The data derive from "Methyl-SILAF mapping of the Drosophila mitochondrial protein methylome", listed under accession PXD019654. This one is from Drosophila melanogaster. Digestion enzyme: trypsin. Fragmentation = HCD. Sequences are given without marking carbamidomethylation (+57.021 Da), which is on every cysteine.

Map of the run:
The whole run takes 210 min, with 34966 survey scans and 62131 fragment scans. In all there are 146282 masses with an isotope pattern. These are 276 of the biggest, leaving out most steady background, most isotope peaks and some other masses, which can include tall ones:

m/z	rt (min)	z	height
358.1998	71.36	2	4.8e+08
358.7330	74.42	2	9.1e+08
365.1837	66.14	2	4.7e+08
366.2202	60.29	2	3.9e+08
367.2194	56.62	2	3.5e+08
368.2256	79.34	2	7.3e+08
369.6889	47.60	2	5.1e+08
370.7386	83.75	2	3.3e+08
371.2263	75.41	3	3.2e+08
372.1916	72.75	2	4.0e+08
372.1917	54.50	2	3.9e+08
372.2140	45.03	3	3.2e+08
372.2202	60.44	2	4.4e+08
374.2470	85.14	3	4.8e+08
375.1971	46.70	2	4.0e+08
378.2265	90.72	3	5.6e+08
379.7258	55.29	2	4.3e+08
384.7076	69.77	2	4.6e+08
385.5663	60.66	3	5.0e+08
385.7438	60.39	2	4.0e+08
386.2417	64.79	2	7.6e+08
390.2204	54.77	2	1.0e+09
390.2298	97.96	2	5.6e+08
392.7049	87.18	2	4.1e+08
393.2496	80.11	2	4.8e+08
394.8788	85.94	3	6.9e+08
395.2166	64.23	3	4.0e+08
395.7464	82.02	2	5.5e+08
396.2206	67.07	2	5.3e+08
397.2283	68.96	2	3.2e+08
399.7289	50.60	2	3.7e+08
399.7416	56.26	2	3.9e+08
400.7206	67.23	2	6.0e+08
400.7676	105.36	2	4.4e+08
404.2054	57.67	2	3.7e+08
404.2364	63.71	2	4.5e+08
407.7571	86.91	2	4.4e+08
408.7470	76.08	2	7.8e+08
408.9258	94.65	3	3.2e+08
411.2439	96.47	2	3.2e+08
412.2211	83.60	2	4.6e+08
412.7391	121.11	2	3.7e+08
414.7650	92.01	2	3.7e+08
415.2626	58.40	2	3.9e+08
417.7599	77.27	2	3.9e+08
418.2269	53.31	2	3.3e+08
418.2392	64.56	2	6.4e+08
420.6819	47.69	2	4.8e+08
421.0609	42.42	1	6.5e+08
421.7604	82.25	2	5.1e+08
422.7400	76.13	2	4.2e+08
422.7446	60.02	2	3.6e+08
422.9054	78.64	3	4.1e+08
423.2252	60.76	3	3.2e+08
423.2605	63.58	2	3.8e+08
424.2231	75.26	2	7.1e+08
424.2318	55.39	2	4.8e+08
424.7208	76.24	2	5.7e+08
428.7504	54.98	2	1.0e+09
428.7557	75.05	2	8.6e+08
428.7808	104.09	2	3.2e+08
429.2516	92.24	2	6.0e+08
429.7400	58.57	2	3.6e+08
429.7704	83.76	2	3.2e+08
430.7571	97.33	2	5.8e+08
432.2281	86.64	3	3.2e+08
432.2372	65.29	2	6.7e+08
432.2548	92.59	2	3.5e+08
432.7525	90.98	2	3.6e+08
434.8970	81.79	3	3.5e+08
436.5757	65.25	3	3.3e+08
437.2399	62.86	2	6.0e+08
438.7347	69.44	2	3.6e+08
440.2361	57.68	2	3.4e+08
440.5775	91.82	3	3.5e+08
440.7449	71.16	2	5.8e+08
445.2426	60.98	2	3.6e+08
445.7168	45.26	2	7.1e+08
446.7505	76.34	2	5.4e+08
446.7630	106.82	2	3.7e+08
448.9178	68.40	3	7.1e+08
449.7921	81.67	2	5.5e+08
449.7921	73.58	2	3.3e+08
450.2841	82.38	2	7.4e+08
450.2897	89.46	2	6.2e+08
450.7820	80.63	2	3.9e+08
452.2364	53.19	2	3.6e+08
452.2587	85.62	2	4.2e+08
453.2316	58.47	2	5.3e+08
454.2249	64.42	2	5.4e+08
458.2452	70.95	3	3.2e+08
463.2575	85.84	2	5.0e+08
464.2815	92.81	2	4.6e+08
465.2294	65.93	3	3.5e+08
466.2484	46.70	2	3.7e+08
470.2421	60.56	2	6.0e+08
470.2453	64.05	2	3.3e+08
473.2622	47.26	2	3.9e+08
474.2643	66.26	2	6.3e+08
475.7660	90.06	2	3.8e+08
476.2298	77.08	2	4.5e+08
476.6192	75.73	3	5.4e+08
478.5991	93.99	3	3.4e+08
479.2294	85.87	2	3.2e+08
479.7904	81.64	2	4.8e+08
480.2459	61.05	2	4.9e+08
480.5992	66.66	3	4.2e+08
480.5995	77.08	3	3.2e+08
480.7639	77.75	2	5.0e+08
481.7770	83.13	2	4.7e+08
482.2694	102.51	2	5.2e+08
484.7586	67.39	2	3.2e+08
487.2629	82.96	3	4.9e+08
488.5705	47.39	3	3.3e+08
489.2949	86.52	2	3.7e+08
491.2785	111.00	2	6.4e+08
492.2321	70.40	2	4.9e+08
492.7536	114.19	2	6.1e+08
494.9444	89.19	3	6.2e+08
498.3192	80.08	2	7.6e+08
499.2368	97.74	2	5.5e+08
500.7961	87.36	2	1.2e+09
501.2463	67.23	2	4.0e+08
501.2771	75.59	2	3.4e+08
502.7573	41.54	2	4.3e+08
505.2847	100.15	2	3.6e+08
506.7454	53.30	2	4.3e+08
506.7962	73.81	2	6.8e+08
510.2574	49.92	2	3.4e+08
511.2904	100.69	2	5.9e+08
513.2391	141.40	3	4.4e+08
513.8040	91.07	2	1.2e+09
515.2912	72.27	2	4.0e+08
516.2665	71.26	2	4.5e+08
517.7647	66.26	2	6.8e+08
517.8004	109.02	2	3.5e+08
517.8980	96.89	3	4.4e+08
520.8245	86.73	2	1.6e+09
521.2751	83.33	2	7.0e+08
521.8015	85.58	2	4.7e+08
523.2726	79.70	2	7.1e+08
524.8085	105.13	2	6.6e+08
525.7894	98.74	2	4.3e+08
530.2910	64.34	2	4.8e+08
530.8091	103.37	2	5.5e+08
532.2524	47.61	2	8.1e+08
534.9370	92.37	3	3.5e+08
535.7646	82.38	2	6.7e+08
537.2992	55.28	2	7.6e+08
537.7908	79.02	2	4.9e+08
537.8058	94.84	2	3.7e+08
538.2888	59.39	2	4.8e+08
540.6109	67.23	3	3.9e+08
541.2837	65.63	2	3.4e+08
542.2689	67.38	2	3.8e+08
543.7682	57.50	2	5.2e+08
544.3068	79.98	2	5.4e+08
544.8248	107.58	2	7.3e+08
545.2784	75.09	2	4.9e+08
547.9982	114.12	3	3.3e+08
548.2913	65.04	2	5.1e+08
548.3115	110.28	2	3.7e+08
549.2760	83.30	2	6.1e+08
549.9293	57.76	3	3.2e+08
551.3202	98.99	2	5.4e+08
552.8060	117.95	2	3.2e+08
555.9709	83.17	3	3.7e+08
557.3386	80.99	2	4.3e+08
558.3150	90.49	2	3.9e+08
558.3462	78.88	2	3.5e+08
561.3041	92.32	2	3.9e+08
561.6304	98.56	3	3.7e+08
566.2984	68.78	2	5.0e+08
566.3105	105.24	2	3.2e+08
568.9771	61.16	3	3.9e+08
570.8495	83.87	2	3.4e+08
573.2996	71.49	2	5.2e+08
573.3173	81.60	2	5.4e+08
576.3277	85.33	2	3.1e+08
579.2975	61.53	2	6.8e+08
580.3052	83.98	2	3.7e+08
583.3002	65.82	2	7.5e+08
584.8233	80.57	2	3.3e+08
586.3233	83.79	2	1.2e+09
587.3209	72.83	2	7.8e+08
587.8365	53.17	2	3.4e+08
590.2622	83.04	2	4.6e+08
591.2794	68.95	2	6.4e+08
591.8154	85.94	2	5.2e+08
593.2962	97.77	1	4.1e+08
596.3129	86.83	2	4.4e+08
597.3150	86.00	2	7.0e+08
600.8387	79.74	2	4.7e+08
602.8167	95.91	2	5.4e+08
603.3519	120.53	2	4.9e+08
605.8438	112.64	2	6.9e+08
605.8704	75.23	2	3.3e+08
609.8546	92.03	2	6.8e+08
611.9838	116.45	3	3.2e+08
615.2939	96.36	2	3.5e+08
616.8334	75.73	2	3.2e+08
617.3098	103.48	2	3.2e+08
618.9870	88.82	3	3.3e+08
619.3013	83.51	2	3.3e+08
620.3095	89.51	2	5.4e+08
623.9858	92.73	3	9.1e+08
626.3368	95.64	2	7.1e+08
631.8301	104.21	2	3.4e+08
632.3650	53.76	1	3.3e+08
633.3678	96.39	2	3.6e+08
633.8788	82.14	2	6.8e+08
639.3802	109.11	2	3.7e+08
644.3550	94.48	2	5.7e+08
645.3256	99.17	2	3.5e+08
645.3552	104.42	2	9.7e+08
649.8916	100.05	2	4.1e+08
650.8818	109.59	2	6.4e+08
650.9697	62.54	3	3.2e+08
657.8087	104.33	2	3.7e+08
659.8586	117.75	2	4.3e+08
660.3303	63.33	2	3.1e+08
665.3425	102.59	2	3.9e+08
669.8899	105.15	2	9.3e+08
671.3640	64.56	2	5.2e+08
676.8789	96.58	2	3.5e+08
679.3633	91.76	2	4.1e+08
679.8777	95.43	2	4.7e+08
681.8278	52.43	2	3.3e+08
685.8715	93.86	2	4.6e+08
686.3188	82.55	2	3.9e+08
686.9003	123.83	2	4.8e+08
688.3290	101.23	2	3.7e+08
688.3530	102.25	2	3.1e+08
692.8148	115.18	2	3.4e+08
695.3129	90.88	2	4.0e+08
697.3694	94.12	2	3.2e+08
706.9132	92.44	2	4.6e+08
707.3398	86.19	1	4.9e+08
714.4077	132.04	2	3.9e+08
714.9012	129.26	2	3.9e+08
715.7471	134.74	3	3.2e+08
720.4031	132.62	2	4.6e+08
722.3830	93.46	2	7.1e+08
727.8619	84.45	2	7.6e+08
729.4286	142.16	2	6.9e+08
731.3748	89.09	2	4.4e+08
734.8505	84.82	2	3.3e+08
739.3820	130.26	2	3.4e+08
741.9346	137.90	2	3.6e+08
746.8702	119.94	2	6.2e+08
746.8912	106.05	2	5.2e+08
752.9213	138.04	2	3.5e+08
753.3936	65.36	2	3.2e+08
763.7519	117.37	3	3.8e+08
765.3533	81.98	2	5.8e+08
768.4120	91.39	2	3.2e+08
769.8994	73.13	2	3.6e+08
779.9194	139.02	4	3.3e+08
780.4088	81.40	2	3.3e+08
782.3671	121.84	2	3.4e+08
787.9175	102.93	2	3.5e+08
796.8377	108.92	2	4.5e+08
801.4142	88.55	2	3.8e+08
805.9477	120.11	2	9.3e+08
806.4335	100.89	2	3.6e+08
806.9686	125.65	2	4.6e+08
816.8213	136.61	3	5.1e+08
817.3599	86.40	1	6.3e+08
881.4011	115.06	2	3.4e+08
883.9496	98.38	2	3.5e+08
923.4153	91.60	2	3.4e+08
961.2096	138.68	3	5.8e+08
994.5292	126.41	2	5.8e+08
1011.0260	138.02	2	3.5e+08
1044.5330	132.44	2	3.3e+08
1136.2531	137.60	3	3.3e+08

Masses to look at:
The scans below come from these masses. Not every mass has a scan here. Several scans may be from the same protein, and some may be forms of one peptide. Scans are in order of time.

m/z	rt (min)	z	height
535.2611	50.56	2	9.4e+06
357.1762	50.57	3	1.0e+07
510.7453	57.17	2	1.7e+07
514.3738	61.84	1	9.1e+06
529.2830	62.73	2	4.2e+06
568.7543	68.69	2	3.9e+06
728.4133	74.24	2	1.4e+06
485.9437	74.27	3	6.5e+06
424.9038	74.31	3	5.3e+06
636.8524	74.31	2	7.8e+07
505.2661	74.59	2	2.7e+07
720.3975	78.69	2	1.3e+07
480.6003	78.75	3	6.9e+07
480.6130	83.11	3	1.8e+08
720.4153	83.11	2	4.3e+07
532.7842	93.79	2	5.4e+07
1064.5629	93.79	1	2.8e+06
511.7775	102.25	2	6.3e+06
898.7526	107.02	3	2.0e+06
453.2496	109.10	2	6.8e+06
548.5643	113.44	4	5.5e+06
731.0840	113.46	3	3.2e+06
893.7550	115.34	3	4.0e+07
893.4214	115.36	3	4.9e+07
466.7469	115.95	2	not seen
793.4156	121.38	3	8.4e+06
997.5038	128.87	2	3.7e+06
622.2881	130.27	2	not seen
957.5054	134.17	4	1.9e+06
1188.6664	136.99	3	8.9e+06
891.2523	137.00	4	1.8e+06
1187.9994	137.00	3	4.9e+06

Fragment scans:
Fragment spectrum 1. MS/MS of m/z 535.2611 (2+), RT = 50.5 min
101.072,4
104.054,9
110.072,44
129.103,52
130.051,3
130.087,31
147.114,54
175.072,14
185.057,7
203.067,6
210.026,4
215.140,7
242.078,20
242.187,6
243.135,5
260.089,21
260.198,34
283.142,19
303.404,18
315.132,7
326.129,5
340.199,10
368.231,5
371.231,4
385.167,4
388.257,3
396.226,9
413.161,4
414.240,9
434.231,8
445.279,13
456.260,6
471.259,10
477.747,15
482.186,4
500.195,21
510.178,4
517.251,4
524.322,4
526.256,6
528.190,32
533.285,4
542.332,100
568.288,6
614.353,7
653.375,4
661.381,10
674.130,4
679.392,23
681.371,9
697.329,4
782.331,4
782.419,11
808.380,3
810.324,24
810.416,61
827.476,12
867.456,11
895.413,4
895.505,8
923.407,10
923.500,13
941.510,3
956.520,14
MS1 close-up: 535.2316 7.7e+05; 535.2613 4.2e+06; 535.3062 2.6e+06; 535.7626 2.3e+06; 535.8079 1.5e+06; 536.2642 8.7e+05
Annotation: 147.114: y1 +K, 260.198: y2 +L, 388.257: y3 +Q, 445.279: y4 +G, 542.332: y5 +P, 679.392: y6 +H, 340.199: y6 2+, 867.456: y8 +GM, 434.231: y8 2+, 477.747: y9 2+ +S, 203.067: b2 +DS, 260.089: b3 +G, 528.190: b5 +MH, 810.324: b8 +PGQ, 923.407: b9 +L, 129.103: y1-H2O, 130.087: y1-NH3, 242.187: y2-H2O, 371.231: y3-NH3, 185.057: b2-H2O, 242.078: b3-H2O, 510.178: b5-H2O, 175.072: a2, 500.195: a5, 782.331: a8, 895.413: a9, 526.256: parent-H2O 2+, 283.142: PGQ internal, 326.129: GMH internal, 396.226: PGQL internal, 413.161: SGMH internal, 101.072: imm Q, 104.054: imm M, 110.072: imm H
Best candidate: DSGMHPGQLK
How sure: 0.99
From: Pyrroline-5-carboxylate reductase (P5cr-2, Q9VEJ3)
Probably mixed in: IEGRPGAELK (2+, m/z 535.31): 243.135: b2, 456.260: b4, 614.353: y6, 681.371: b7, 810.416: b8, 827.476: y8, 923.500: b9, 956.520: y9

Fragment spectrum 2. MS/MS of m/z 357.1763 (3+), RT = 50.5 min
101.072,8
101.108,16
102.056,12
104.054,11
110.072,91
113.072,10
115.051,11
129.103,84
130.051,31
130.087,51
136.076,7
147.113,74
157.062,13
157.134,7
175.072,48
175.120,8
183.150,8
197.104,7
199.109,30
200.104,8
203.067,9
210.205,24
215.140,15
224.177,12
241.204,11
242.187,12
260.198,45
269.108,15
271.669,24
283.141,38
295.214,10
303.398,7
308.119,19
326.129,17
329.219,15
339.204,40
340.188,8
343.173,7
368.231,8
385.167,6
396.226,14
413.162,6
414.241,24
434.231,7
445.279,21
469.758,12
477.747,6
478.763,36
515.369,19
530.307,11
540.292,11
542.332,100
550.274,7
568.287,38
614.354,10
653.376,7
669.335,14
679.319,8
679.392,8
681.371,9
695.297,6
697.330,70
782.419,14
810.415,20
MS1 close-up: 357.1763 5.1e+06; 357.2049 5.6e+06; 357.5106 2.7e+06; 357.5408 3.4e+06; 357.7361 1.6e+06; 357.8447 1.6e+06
The same neutral mass as scan 1, at another charge and at about the same time. Shared peaks include scan 1's b2, y1, y2, y4, y5, y6, y8 2+ and y9 2+.
Annotation: 147.113: y1 +K, 260.198: y2 +L, 445.279: y4 +GQ, 542.332: y5 +P, 271.669: y5 2+, 679.392: y6 +H, 434.231: y8 2+ +GM, 477.747: y9 2+ +S, 203.067: b2 +DS, 129.103: y1-H2O, 130.087: y1-NH3, 242.187: y2-H2O, 175.072: a2, 283.141: PGQ internal, 326.129: GMH internal, 396.226: PGQL internal, 413.162: SGMH internal, 101.072: imm Q, 101.108: imm K, 104.054: imm M, 110.072: imm H
Best candidate: DSGMHPGQLK
How sure: 0.99
From: Pyrroline-5-carboxylate reductase (P5cr-2, Q9VEJ3)

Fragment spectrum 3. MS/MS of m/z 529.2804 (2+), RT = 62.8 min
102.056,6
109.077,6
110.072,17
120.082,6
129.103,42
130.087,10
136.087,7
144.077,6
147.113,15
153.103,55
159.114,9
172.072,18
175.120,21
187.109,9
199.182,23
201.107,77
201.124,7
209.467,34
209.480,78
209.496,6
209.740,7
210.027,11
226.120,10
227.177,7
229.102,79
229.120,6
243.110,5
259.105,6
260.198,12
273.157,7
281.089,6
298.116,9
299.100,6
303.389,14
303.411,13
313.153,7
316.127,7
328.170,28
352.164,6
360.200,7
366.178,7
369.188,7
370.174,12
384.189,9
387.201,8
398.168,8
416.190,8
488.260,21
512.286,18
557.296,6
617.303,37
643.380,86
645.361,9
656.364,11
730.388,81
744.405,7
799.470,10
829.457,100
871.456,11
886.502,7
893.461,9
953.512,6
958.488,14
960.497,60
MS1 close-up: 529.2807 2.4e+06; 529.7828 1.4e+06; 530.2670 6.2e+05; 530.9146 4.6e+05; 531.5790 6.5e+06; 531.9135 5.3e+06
Annotation: 175.120: y1 +R, 360.200: y3 +GQ, 488.260: y4 +Q, 617.303: y5 +E, 730.388: y6 +L, 829.457: y7 +V, 960.497: y8 +M, 229.102: b2 +PM, 328.170: b3 +V, 201.107: a2, 102.056: imm E
Best candidate: PMVLEQGQR
How sure: 0.99
From: Elongation factor Tu (mEFTu1, A1Z9E3)

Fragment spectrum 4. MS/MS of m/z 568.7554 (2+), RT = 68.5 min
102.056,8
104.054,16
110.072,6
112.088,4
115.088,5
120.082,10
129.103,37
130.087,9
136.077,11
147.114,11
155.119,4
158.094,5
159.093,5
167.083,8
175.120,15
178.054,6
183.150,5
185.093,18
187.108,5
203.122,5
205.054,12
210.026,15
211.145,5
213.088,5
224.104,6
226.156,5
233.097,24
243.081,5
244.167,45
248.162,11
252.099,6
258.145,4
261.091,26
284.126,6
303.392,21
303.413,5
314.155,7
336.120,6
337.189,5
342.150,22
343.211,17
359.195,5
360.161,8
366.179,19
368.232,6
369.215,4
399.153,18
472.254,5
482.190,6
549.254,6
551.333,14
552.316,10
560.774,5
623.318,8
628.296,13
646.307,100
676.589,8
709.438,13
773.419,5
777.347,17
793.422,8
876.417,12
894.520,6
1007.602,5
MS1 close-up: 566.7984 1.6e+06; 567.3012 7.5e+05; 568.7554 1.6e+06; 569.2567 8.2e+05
Annotation: 147.114: y1 +K, 248.162: y2 +T, 549.254: y5 +GED, 646.307: y6 +P, 777.347: y7 +M, 876.417: y8 +V, 261.091: b2 +EM, 360.161: b3 +V, 129.103: y1-H2O, 130.087: y1-NH3, 628.296: y6-H2O, 243.081: b2-H2O, 342.150: b3-H2O, 102.056: a1, 233.097: a2, 284.126: PGE internal, 399.153: PGED internal, 104.054: imm M
Best candidate: EMVMPGEDTK
How sure: 0.99
From: Elongation factor Tu (mEFTu1, A1Z9E3)

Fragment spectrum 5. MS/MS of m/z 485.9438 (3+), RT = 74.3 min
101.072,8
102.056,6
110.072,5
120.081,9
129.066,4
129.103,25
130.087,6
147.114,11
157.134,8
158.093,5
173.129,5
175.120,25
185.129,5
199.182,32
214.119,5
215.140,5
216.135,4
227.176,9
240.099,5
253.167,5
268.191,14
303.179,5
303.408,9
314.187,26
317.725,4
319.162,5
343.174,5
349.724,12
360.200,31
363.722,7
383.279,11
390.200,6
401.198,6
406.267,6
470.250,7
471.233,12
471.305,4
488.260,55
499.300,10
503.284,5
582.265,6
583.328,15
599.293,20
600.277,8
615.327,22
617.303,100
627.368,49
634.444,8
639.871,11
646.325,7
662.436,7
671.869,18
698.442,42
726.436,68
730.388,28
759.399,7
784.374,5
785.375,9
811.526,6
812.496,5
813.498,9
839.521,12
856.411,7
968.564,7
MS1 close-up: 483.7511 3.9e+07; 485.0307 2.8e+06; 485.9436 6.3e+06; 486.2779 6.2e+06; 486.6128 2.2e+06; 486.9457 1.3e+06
Against scan 3, this peptide measures about 398.26 Da heavier. Recurring here: scan 3's y1, y3, y4, y5 and y6. Shifted by that mass: scan 3's b2 to 627.368 (b5 here), b3 to 726.436 (b6 here).
Annotation: 175.120: y1 +R, 303.179: y2 +Q, 360.200: y3 +G, 488.260: y4 +Q, 617.303: y5 +E, 730.388: y6 +L, 615.327: y10 2+, 671.869: y11 2+ +I, 227.176: b2 +LI, 383.279: b3 +R, 627.368: b5 +PM[+15.9949], 314.187: b5 2+, 726.436: b6 +V, 363.722: b6 2+, 839.521: b7 +L, 968.564: b8 +E, 158.093: y1-NH3, 343.174: y3-NH3, 470.250: y4-H2O, 471.233: y4-NH3, 599.293: y5-H2O, 600.277: y5-NH3, 583.328: y10-CH4SO 2+, 639.871: y11-CH4SO 2+, 662.436: b6-CH4SO, 199.182: a2, 698.442: a6, 811.526: a7, 401.198: RPM[+15.9949] internal, 101.072: imm Q, 102.056: imm E
Best candidate: LIRPM[+15.9949]VLEQGQR
How sure: 0.99
From: Elongation factor Tu (mEFTu1, A1Z9E3)

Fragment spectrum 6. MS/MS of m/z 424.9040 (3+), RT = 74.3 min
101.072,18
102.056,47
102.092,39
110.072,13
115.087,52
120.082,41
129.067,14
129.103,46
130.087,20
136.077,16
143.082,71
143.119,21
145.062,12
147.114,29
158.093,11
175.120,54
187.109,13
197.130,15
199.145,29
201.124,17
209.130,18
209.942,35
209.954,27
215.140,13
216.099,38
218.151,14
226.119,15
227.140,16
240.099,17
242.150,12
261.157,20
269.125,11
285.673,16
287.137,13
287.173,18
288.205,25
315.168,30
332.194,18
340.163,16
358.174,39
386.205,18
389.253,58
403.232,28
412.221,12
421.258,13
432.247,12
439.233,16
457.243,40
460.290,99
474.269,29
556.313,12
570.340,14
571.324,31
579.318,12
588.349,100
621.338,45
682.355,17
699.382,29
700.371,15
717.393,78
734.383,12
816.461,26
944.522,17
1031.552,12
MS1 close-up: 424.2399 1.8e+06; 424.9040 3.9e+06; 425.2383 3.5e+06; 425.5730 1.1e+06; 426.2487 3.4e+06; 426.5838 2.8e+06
Annotation: 175.120: y1 +R, 288.205: y2 +L, 389.253: y3 +T, 460.290: y4 +A, 588.349: y5 +Q, 717.393: y6 +E, 816.461: y7 +V, 944.522: y9 +GA, 1031.552: y10 +S, 143.082: b2 +AA, 242.150: b3 +V, 386.205: b5 +SG, 457.243: b6 +A, 556.313: b7 +V, 158.093: y1-NH3, 570.340: y5-H2O, 571.324: y5-NH3, 285.673: y5-H2O 2+, 699.382: y6-H2O, 700.371: y6-NH3, 439.233: b6-H2O, 115.087: a2, 129.067: GA internal, 145.062: SG internal, 187.109: VS internal, 197.130: TL-H2O internal, 215.140: TL internal, 216.099: SGA internal, 315.168: AVSG internal, 101.072: imm Q, 102.056: imm E
Best candidate: AAVSGAVEQATLR
How sure: 0.99
From: Pyrroline-5-carboxylate reductase (P5cr-2, Q9VEJ3)

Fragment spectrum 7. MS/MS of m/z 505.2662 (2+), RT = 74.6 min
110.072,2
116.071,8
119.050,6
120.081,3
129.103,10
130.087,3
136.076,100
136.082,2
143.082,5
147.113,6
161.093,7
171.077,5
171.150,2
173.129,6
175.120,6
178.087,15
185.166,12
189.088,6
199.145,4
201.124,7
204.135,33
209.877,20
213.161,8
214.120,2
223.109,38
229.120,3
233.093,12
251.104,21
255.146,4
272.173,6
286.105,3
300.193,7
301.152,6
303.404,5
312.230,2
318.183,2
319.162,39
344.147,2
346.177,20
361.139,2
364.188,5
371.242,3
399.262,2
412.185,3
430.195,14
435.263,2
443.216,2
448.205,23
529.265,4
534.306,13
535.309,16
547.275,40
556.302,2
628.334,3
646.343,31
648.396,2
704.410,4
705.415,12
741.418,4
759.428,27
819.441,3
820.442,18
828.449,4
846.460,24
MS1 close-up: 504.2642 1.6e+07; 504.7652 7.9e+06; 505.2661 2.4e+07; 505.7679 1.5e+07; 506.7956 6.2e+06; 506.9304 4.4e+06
Annotation: 147.113: y1 +K, 547.275: y5, 646.343: y6 +V, 759.428: y7 +L, 251.104: b2 +SY, 364.188: b3 +L, 129.103: y1-H2O, 130.087: y1-NH3, 529.265: y5-H2O, 628.334: y6-H2O, 741.418: y7-H2O, 233.093: b2-H2O, 346.177: b3-H2O, 223.109: a2, 185.166: LV-CO internal, 213.161: LV internal, 136.076: imm Y
Best candidate: SYLVLGDDK
How sure: 0.65
Other contenders: SYVLLGDDK, 0.10
These differ by one swap of neighbours.

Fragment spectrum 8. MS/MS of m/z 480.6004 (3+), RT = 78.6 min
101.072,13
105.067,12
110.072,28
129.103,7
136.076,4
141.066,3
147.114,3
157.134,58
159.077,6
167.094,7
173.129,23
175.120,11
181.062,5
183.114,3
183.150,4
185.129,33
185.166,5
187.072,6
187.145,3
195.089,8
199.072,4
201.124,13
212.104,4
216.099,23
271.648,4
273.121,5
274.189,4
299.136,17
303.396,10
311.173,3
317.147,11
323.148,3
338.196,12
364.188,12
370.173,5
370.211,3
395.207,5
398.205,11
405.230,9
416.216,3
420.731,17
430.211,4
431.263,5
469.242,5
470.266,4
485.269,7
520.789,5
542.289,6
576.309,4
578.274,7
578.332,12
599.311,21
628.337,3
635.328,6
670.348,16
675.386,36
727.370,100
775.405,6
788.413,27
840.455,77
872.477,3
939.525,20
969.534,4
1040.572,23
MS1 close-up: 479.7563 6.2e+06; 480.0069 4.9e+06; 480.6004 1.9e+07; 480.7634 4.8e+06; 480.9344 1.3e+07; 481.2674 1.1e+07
Annotation: 175.120: y1 +R, 274.189: y2 +V, 405.230: y3 +M, 542.289: y4 +H, 271.648: y4 2+, 599.311: y5 +G, 670.348: y6 +A, 727.370: y7 +G, 364.188: y7 2+, 840.455: y8 +L, 420.731: y8 2+, 939.525: y9 +V, 470.266: y9 2+, 1040.572: y10 +T, 520.789: y10 2+, 628.337: y12 2+ +SQ, 185.129: b2 +LA, 576.309: y11-NH3 2+, 157.134: a2, 141.066: AS-H2O internal, 159.077: AS internal, 167.094: GH-CO internal, 173.129: TV-CO internal, 183.114: TV-H2O internal, 195.089: GH internal, 201.124: TV internal, 216.099: SQ internal, 299.136: SQT-H2O internal, 317.147: SQT internal, 323.148: GAGH internal, 416.216: SQTV internal, 101.072: imm Q, 110.072: imm H
Best candidate: LASQTVLGAGHMVR
How sure: 0.99
From: Pyrroline-5-carboxylate reductase (P5cr-2, Q9VEJ3)

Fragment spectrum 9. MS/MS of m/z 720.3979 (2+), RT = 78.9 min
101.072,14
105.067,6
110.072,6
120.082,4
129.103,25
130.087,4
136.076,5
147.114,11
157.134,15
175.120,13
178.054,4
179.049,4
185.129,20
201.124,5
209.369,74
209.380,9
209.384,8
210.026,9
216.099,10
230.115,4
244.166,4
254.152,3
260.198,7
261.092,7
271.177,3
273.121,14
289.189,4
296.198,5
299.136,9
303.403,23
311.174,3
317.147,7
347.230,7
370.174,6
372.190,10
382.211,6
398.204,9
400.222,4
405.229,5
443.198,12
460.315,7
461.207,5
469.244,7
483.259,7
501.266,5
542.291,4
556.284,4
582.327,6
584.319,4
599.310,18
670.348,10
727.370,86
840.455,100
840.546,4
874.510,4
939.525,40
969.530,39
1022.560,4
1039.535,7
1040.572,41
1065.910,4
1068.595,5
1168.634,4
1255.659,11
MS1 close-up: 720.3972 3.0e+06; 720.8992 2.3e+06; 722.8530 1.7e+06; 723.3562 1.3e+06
The same neutral mass as scan 8, at another charge and at about the same time. Shared peaks include scan 8's y3, y4, y5, y6, y7, y8, y9 and y10.
Annotation: 175.120: y1 +R, 405.229: y3 +MV, 542.291: y4 +H, 599.310: y5 +G, 670.348: y6 +A, 727.370: y7 +G, 840.455: y8 +L, 939.525: y9 +V, 1040.572: y10 +T, 1168.634: y11 +Q, 1255.659: y12 +S, 185.129: b2 +LA, 400.222: b4 +SQ, 501.266: b5 +T, 1022.560: y10-H2O, 254.152: b3-H2O, 382.211: b4-H2O, 483.259: b5-H2O, 582.327: b6-H2O, 157.134: a2, 244.166: a3, 201.124: TV internal, 216.099: SQ internal, 230.115: QT internal, 299.136: SQT-H2O internal, 317.147: SQT internal, 101.072: imm Q, 110.072: imm H
Best candidate: LASQTVLGAGHMVR
How sure: 0.99
From: Pyrroline-5-carboxylate reductase (P5cr-2, Q9VEJ3)

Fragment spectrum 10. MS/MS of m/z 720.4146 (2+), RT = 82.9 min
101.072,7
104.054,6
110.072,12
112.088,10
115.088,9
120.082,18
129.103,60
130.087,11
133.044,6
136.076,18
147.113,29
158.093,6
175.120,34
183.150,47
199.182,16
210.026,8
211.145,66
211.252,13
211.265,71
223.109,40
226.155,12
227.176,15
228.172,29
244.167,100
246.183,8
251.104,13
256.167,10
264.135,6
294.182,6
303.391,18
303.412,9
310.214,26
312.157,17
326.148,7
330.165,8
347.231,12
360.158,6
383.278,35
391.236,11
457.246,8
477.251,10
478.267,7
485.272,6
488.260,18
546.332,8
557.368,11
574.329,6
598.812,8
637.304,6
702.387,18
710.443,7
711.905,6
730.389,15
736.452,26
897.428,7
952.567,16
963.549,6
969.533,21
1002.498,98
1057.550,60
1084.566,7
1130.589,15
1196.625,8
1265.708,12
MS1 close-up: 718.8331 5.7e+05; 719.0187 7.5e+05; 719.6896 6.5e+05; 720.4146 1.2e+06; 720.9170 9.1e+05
Against scan 5, the neutral mass is about 15.99 Da lighter. Recurring here: scan 5's b2, b3, y1, y4 and y6. Shifted by that mass: scan 5's b6 to 710.443, b8 to 952.567.
Annotation: 175.120: y1 +R, 488.260: y4 +QGQ, 730.389: y6 +LE, 1057.550: y9 +PMV, 227.176: b2 +LI, 383.278: b3 +R, 710.443: b6 +PMV, 952.567: b8 +LE, 1265.708: b11 +QGQ, 158.093: y1-NH3, 1196.625: y10-NH3, 598.812: y10-NH3 2+, 199.182: a2, 711.905: parent-NH3 2+, 101.072: imm Q, 104.054: imm M, 112.088: imm R-NH3
Best candidate: LIRPMVLEQGQR
How sure: 0.90
From: Elongation factor Tu (mEFTu1, A1Z9E3)

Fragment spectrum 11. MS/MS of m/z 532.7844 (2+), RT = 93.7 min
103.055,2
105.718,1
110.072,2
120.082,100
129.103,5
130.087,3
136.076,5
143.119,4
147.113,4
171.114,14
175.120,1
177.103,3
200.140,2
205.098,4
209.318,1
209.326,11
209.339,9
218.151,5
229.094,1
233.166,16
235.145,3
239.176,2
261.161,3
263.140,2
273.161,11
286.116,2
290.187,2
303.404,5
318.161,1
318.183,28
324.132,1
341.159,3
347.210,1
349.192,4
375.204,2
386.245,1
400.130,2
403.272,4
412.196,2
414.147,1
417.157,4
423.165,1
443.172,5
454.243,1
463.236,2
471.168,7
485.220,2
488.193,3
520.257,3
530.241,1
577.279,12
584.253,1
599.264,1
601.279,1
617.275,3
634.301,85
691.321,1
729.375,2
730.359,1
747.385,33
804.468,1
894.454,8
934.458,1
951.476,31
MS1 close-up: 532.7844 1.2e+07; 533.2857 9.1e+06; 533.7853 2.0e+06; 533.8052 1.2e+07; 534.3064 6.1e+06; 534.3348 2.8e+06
Annotation: 147.113: y1 +K, 218.151: y2 +A, 349.192: y3 +M, 463.236: y4 +N, 520.257: y5 +G, 577.279: y6 +G, 634.301: y7 +G, 747.385: y8 +L, 894.454: y9 +F, 951.476: y10 +G, 171.114: b2 +IG, 318.183: b3 +F, 129.103: y1-H2O, 130.087: y1-NH3, 200.140: y2-H2O, 617.275: y7-NH3, 730.359: y8-NH3, 934.458: y10-NH3, 143.119: a2, 290.187: a3, 177.103: GF-CO internal, 205.098: GF internal, 229.094: GGN internal, 233.166: FL-CO internal, 261.161: FL internal, 286.116: GGGN internal, 375.204: GFLG internal, 120.082: imm F
Best candidate: IGFLGGGNMAK
How sure: 0.99
From: Pyrroline-5-carboxylate reductase (P5cr-2, Q9VEJ3)

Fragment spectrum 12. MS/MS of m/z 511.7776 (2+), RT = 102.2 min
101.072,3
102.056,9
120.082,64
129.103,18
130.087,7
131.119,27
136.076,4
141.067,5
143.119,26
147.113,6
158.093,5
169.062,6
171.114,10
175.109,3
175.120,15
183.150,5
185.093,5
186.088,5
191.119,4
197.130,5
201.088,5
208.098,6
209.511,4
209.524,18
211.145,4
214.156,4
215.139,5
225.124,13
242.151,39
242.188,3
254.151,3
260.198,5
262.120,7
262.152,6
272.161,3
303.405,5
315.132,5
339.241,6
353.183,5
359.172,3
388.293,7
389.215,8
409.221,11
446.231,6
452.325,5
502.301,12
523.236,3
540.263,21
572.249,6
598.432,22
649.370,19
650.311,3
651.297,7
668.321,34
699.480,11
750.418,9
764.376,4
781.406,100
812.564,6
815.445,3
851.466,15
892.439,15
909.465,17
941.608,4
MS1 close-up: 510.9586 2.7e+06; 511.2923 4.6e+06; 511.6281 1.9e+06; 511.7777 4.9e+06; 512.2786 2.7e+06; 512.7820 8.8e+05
Annotation: 175.120: y1 +R, 262.152: y2 +S, 409.221: y3 +F, 540.263: y4 +M, 668.321: y5 +Q, 781.406: y6 +L, 909.465: y7 +Q, 242.151: b2 +IQ, 158.093: y1-NH3, 523.236: y4-NH3, 262.120: y4-NH3 2+, 650.311: y5-H2O, 651.297: y5-NH3, 764.376: y6-NH3, 892.439: y7-NH3, 446.231: y7-H2O 2+, 225.124: b2-NH3, 214.156: a2, 101.072: imm Q, 120.082: imm F
Best candidate: IQLQMFSR
How sure: 0.99
From: Elongation factor Tu (mEFTu1, A1Z9E3)

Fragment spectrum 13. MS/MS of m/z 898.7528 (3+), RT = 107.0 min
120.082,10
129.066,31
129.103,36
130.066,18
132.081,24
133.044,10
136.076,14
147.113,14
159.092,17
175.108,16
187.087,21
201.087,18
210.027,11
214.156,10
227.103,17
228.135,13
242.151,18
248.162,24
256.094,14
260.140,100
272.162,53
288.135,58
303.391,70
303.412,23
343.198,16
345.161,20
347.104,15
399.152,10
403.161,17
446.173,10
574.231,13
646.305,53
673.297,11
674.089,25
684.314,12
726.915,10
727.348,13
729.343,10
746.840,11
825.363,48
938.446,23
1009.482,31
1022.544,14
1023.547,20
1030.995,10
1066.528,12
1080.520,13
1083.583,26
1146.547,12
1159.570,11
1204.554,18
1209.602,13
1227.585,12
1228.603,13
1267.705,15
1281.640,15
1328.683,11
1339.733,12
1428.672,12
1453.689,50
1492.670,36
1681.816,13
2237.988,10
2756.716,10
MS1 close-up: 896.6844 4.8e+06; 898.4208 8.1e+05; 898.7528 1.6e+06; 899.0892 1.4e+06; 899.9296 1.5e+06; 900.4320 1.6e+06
Annotation: 147.113: y1 +K, 248.162: y2 +T, 646.305: y6, 1492.670: y13, 746.840: y13 2+, 288.135: b2 +TW, 403.161: b3 +D, 129.103: y1-H2O, 1428.672: y13-CH4SO, 260.140: a2, 347.104: DCA internal, 399.152: PGED internal, 446.173: DCAV internal, 133.044: imm C(cam), 159.092: imm W
Best candidate: TWDCAVQVQIPDKEM[+15.9949]VMPGEDTK isolated at M+1
How sure: 0.30
Other contenders: TWDCAVQ[+0.9840]VQIPDKEM[+15.9949]VMPGEDTK, 0.25; TWDCAVQVQ[+0.9840]IPDKEM[+15.9949]VMPGEDTK, 0.20; TWDCAVQVQIPDKEMVM[+15.9949]PGEDTK isolated at M+1, 0.15
From: Elongation factor Tu (mEFTu1, A1Z9E3)

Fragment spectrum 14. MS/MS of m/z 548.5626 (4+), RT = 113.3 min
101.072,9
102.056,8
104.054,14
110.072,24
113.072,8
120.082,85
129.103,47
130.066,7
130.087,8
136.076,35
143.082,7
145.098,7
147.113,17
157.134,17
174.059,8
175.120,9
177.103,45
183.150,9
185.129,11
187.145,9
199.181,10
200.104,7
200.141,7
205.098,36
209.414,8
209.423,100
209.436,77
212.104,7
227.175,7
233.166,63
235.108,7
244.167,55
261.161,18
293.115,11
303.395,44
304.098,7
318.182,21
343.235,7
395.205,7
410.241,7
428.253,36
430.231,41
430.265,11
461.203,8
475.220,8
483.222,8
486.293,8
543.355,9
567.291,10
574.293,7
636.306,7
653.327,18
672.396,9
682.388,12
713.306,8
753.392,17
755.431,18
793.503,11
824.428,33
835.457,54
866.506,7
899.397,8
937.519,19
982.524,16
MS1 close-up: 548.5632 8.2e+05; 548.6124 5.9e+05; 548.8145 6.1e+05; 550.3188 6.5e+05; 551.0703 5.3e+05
Annotation: 147.113: y1 +K, 430.231: y4 +PAD, 567.291: y5 +H, 753.392: y7 +SV, 824.428: y8 +A, 937.519: y9 +I, 205.098: b2 +GF, 318.182: b3 +L, 129.103: y1-H2O, 130.087: y1-NH3, 177.103: a2, 200.104: AAG internal, 395.205: ASVH internal, 110.072: imm H, 120.082: imm F
Best candidate: GFLAAGLAKPNTLIASVHPADK
How sure: 0.90
From: Pyrroline-5-carboxylate reductase (P5cr-2, Q9VEJ3)

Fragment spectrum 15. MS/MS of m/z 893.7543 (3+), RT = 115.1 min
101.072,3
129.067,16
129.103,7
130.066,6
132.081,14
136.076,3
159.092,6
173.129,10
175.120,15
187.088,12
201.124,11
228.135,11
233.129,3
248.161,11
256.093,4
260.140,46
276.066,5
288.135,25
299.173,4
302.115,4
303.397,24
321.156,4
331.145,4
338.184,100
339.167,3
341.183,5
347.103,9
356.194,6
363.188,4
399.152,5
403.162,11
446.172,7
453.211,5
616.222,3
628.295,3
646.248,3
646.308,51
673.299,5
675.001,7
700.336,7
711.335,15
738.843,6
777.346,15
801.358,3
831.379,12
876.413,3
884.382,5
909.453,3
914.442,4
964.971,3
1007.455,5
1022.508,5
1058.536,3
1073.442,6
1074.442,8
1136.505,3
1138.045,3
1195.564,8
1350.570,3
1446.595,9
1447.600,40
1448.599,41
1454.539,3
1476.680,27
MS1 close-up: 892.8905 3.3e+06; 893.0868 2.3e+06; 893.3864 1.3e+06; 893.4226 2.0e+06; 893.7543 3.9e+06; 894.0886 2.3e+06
Annotation: 248.161: y2 +TK, 363.188: y3 +D, 646.308: y6 +PGE, 777.346: y7 +M, 876.413: y8 +V, 1007.455: y9 +M, 1136.505: y10 +E, 1476.680: y13 +PDK, 738.843: y13 2+, 1022.508: y18 2+, 1138.045: y20 2+ +CA, 1195.564: y21 2+ +D, 288.135: b2 +TW, 403.162: b3 +D, 129.103: y1-H2O, 628.295: y6-H2O, 616.222: b5-H2O, 260.140: a2, 299.173: AVQ internal, 331.145: CAV internal, 341.183: PDK internal, 347.103: DCA internal, 356.194: QVQ internal, 399.152: PGED internal, 446.172: DCAV internal, 700.336: PDKEMV internal, 101.072: imm Q, 159.092: imm W
Best candidate: TWDCAVQVQIPDKEMVMPGEDTK isolated at M+2
How sure: 0.99
From: Elongation factor Tu (mEFTu1, A1Z9E3)

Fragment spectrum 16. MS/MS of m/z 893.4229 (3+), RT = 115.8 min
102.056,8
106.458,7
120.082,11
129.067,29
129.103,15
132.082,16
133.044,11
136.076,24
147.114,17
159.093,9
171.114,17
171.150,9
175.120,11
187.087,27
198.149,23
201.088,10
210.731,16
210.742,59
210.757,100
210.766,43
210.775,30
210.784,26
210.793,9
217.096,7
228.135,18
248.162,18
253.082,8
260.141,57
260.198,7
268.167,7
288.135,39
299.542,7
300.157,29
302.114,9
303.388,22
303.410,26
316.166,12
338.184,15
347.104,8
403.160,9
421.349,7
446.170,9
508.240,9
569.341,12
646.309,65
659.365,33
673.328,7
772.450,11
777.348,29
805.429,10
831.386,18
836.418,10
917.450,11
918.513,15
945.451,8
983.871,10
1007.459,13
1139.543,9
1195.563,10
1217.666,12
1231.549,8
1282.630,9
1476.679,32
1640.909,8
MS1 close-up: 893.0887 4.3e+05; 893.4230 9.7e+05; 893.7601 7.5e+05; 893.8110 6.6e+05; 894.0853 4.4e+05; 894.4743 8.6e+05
Annotation: 147.114: y1 +K, 248.162: y2 +T, 646.309: y6, 777.348: y7 +M, 1007.459: y9 +MV, 1476.679: y13, 1195.563: y21 2+, 288.135: b2 +TW, 403.160: b3 +D, 129.103: y1-H2O, 260.141: a2, 347.104: DCA internal, 446.170: DCAV internal, 102.056: imm E, 133.044: imm C(cam), 159.093: imm W
Best candidate: TWDCAVQVQIPDKEMVMPGEDTK isolated at M+1
How sure: 0.90
From: Elongation factor Tu (mEFTu1, A1Z9E3)

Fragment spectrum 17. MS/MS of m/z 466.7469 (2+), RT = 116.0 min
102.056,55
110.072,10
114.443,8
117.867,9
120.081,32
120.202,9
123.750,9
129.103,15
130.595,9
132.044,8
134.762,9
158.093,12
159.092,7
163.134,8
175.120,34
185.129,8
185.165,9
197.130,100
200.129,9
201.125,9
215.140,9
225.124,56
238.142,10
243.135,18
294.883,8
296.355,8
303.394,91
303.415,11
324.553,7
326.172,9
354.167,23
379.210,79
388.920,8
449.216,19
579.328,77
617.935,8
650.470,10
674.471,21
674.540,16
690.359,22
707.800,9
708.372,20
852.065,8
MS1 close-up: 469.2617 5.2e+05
Annotation: 175.120: y1 +R, 379.210: y3 +GF, 579.328: y5 +LS, 708.372: y6 +E, 225.124: b2 +[-17.0265]-QL, 354.167: b3 +E, 158.093: y1-NH3, 449.216: y4-NH3, 690.359: y6-H2O, 197.130: a2, 326.172: a3, 201.125: LS internal, 215.140: LE-CO internal, 243.135: LE internal, 102.056: imm E, 120.081: imm F
Best candidate: [-17.0265]-QLELSGFR
How sure: 0.95
From: Pyrroline-5-carboxylate reductase (P5cr-2, Q9VEJ3)

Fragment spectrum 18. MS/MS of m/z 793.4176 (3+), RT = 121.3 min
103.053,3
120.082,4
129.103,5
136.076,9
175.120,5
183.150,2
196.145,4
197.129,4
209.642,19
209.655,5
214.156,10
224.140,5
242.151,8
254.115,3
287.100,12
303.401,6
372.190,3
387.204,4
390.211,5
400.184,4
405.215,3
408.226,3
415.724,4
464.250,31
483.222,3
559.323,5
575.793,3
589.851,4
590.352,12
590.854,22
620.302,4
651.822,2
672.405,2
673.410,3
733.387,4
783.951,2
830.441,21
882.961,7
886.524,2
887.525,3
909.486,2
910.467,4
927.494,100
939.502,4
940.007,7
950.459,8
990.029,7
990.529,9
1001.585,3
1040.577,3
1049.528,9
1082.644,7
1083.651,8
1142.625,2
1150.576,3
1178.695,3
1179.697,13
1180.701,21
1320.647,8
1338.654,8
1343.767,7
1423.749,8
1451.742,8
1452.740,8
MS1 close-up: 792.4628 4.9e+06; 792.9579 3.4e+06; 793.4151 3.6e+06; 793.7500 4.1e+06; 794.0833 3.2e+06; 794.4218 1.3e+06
Annotation: no ion series assigned
Best candidate: unidentified

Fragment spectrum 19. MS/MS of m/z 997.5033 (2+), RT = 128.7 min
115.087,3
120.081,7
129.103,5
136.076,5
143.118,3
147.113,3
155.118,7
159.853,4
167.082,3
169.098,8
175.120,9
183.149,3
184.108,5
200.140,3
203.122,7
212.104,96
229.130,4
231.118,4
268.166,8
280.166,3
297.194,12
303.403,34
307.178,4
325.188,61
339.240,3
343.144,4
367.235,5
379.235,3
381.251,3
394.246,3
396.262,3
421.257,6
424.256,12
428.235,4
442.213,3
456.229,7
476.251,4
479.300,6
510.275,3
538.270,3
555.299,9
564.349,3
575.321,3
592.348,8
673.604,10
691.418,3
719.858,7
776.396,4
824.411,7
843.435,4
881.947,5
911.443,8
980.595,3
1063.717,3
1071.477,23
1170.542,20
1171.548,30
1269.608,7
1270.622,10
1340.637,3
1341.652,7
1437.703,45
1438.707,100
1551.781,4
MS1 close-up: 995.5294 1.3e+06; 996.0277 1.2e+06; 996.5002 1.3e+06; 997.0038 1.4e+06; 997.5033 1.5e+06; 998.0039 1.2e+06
Annotation: 175.120: y1 +R, 421.257: y3 +FV, 824.411: y7, 911.443: y8 +S, 1071.477: y9 +C, 1170.542: y10 +V, 1269.608: y11 +V, 1437.703: y13 +PA, 231.118: b2 +VM, 442.213: b4 +PN, 555.299: b5 +L, 538.270: b5-NH3, 203.122: a2, 268.166: PAV internal, 325.188: PNL internal, 343.144: MPN internal, 367.235: PAVV internal, 381.251: LPAV internal, 456.229: MPNL internal, 592.348: PNLPAV internal, 120.081: imm F, 1171.548: y10 isotope, 1270.622: y11 isotope, 1438.707: y13 isotope
Best candidate: VMPNLPAVVCSGCSVFVR isolated at M+2
How sure: 0.99
From: Pyrroline-5-carboxylate reductase (P5cr-2, Q9VEJ3)

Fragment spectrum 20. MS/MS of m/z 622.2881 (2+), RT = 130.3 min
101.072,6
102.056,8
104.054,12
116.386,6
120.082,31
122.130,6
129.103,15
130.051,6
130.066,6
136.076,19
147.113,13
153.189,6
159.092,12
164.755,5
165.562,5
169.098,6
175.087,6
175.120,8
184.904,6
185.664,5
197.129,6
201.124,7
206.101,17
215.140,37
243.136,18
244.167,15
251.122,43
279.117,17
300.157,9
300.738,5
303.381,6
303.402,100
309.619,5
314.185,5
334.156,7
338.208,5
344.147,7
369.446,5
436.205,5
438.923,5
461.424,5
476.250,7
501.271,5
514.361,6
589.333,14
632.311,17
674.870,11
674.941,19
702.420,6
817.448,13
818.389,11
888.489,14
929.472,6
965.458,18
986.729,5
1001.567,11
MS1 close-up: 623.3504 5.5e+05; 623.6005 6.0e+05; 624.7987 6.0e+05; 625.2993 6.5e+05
Annotation: 147.113: y1 +K, 244.167: y2 +P, 501.271: y4 +QE, 632.311: y5 +M, 818.389: y6 +W, 965.458: y7 +F, 279.117: b2 +MF, 129.103: y1-H2O, 251.122: a2, 101.072: imm Q, 102.056: imm E, 104.054: imm M, 120.082: imm F, 159.092: imm W
Best candidate: MFFWMQEPK
How sure: 0.99
From: Proteasomal ubiquitin receptor ADRM1 homolog (Rpn13, Q7K2G1)

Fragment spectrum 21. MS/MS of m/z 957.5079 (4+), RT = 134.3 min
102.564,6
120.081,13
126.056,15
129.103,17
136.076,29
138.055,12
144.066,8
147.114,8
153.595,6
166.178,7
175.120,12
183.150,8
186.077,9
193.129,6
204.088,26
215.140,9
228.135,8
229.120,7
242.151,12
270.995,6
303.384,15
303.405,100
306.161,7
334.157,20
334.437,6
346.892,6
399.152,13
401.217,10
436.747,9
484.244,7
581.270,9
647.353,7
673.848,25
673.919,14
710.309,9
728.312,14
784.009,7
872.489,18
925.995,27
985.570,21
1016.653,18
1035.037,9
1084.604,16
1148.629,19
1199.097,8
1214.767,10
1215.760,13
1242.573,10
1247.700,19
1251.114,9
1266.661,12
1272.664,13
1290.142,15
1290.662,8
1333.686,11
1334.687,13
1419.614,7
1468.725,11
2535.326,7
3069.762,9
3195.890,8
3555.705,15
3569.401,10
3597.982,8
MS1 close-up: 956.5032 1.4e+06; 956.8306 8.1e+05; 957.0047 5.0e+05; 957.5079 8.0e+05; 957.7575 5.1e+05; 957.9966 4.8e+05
Annotation: no ion series assigned
Best candidate: no confident match

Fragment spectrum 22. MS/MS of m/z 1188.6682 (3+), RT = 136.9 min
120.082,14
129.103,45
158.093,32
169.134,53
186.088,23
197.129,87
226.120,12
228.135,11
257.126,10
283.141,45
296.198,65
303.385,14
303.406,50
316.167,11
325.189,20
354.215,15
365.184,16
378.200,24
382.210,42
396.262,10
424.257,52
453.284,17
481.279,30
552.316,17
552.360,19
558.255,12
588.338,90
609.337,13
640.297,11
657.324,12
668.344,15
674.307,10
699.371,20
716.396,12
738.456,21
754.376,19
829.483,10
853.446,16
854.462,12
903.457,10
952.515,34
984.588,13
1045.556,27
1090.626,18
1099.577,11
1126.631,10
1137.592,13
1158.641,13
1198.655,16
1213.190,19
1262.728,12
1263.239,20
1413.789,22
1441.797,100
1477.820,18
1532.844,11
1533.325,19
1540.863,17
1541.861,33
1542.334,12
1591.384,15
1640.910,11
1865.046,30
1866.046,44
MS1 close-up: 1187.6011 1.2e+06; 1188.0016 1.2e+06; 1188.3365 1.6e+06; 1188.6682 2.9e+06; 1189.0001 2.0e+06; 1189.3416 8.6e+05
Annotation: 378.200: y4, 588.338: y6 +PL, 716.396: y7 +Q, 829.483: y8 +I, 1045.556: y10 +SE, 1158.641: y11 +L, 1441.797: y14 +PSV, 1540.863: y15 +V, 1866.046: y18 +PQ[+0.9840]V, 1090.626: y21 2+ +SVK, 1413.789: y27 2+, 1477.820: y28 2+ +Q, 1591.384: y30 2+ +VQ, 1640.910: y31 2+ +V, 1126.631: y32 3+ +P, 186.088: b2 +NA, 283.141: b3 +P, 382.210: b4 +V, 481.279: b5 +V, 609.337: b6 +Q, 1137.592: b11, 129.103: y1-H2O, 699.371: y7-NH3, 1532.844: y29-H2O 2+, 1533.325: y29-NH3 2+, 365.184: b4-NH3, 158.093: a2, 354.215: a4, 453.284: a5, 169.134: PV-CO internal, 197.129: PV internal, 226.120: QP internal, 228.135: VQ internal, 257.126: QQ internal, 296.198: PVV internal, 424.257: PVVQ internal, 552.316: PVVQQ internal, 120.082: imm F, 1541.861: y15 isotope
Best candidate: NAPVVQQSDVVFVSVKPQ[+0.9840]VVPSVLSEIQPLSSGK isolated at M+1
How sure: 0.65
Other contenders: NAPVVQQSDVVFVSVKPQVVPSVLSEIQPLSSGK isolated at M+2, 0.20
Deamidation and a 13C precursor both add about 1 Da.
From: Pyrroline-5-carboxylate reductase (P5cr-2, Q9VEJ3)

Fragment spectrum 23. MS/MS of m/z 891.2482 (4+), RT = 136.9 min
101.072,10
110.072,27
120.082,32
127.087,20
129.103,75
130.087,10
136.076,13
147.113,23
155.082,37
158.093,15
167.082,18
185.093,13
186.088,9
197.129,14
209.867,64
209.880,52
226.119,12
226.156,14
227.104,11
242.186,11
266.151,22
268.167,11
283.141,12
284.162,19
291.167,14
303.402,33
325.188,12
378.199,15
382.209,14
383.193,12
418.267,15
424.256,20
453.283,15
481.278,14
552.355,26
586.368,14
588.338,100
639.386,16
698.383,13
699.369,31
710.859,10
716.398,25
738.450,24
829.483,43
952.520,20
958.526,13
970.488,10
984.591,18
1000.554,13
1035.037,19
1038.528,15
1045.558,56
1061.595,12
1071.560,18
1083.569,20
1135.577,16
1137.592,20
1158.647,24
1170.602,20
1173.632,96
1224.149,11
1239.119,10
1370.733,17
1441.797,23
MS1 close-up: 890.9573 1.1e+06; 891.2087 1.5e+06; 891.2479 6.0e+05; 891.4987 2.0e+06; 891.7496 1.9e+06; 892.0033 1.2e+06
Annotation: 147.113: y1 +K, 291.167: y3 +SG, 378.199: y4 +S, 588.338: y6 +PL, 716.398: y7 +Q, 829.483: y8 +I, 958.526: y9 +E, 1045.558: y10 +S, 1158.647: y11 +L, 1441.797: y14 +PSV, 186.088: b2 +NA, 283.141: b3 +P, 382.209: b4 +V, 481.278: b5 +V, 1038.528: b10, 1137.592: b11 +V, 129.103: y1-H2O, 130.087: y1-NH3, 698.383: y7-H2O, 699.369: y7-NH3, 158.093: a2, 453.283: a5, 266.151: VPS-H2O internal, 268.167: APV internal, 284.162: VPS internal, 325.188: PQV internal, 424.256: PVVQ internal, 101.072: imm Q, 120.082: imm F
Best candidate: NAPVVQQSDVVFVSVKPQVVPSVLSEIQPLSSGK
How sure: 0.90
From: Pyrroline-5-carboxylate reductase (P5cr-2, Q9VEJ3)

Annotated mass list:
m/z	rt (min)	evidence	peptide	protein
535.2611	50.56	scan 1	DSGMHPGQLK	P5cr-2
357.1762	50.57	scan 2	DSGMHPGQLK	P5cr-2
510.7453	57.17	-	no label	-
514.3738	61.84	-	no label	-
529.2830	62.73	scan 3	PMVLEQGQR	mEFTu1
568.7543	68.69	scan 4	EMVMPGEDTK	mEFTu1
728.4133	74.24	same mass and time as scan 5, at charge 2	LIRPM[+15.9949]VLEQGQR	mEFTu1
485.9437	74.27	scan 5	LIRPM[+15.9949]VLEQGQR	mEFTu1
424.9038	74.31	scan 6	AAVSGAVEQATLR	P5cr-2
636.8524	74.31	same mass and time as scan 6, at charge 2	AAVSGAVEQATLR	P5cr-2
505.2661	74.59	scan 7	SYLVLGDDK (uncertain)	-
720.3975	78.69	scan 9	LASQTVLGAGHMVR	P5cr-2
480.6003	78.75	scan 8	LASQTVLGAGHMVR	P5cr-2
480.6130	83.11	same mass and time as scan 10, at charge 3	LIRPMVLEQGQR	mEFTu1
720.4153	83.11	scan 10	LIRPMVLEQGQR	mEFTu1
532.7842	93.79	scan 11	IGFLGGGNMAK	P5cr-2
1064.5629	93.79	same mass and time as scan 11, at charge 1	IGFLGGGNMAK	P5cr-2
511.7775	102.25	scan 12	IQLQMFSR	mEFTu1
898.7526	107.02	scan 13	TWDCAVQVQIPDKEM[+15.9949]VMPGEDTK isolated at M+1 (modification uncertain)	mEFTu1
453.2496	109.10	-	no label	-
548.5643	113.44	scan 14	GFLAAGLAKPNTLIASVHPADK	P5cr-2
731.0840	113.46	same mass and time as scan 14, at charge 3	GFLAAGLAKPNTLIASVHPADK	P5cr-2
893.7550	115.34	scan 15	TWDCAVQVQIPDKEMVMPGEDTK isolated at M+2	mEFTu1
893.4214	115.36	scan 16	TWDCAVQVQIPDKEMVMPGEDTK isolated at M+1	mEFTu1
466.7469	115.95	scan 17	[-17.0265]-QLELSGFR	P5cr-2
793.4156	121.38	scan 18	no label	-
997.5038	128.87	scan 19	VMPNLPAVVCSGCSVFVR isolated at M+2	P5cr-2
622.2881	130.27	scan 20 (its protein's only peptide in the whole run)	MFFWMQEPK	Rpn13 (rests on one peptide)
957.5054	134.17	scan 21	no label	-
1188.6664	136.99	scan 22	NAPVVQQSDVVFVSVKPQ[+0.9840]VVPSVLSEIQPLSSGK isolated at M+1 (uncertain)	P5cr-2
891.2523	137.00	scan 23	NAPVVQQSDVVFVSVKPQVVPSVLSEIQPLSSGK	P5cr-2
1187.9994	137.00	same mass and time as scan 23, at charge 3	NAPVVQQSDVVFVSVKPQVVPSVLSEIQPLSSGK	P5cr-2

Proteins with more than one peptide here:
- Scans 1, 2, 6, 8, 9, 11, 14, 17, 19, 22 and 23: 8 peptides of Pyrroline-5-carboxylate reductase (P5cr-2, Q9VEJ3). These scans cover residues 7-17, 22-43, 60-93, 120-137, 205-228 and 244-264 of its 273 residues.
- Scans 3, 4, 5, 10, 12, 13, 15 and 16: 5 peptides of Elongation factor Tu (mEFTu1, A1Z9E3). These scans cover residues 398-428 and 433-444 of its 489 residues.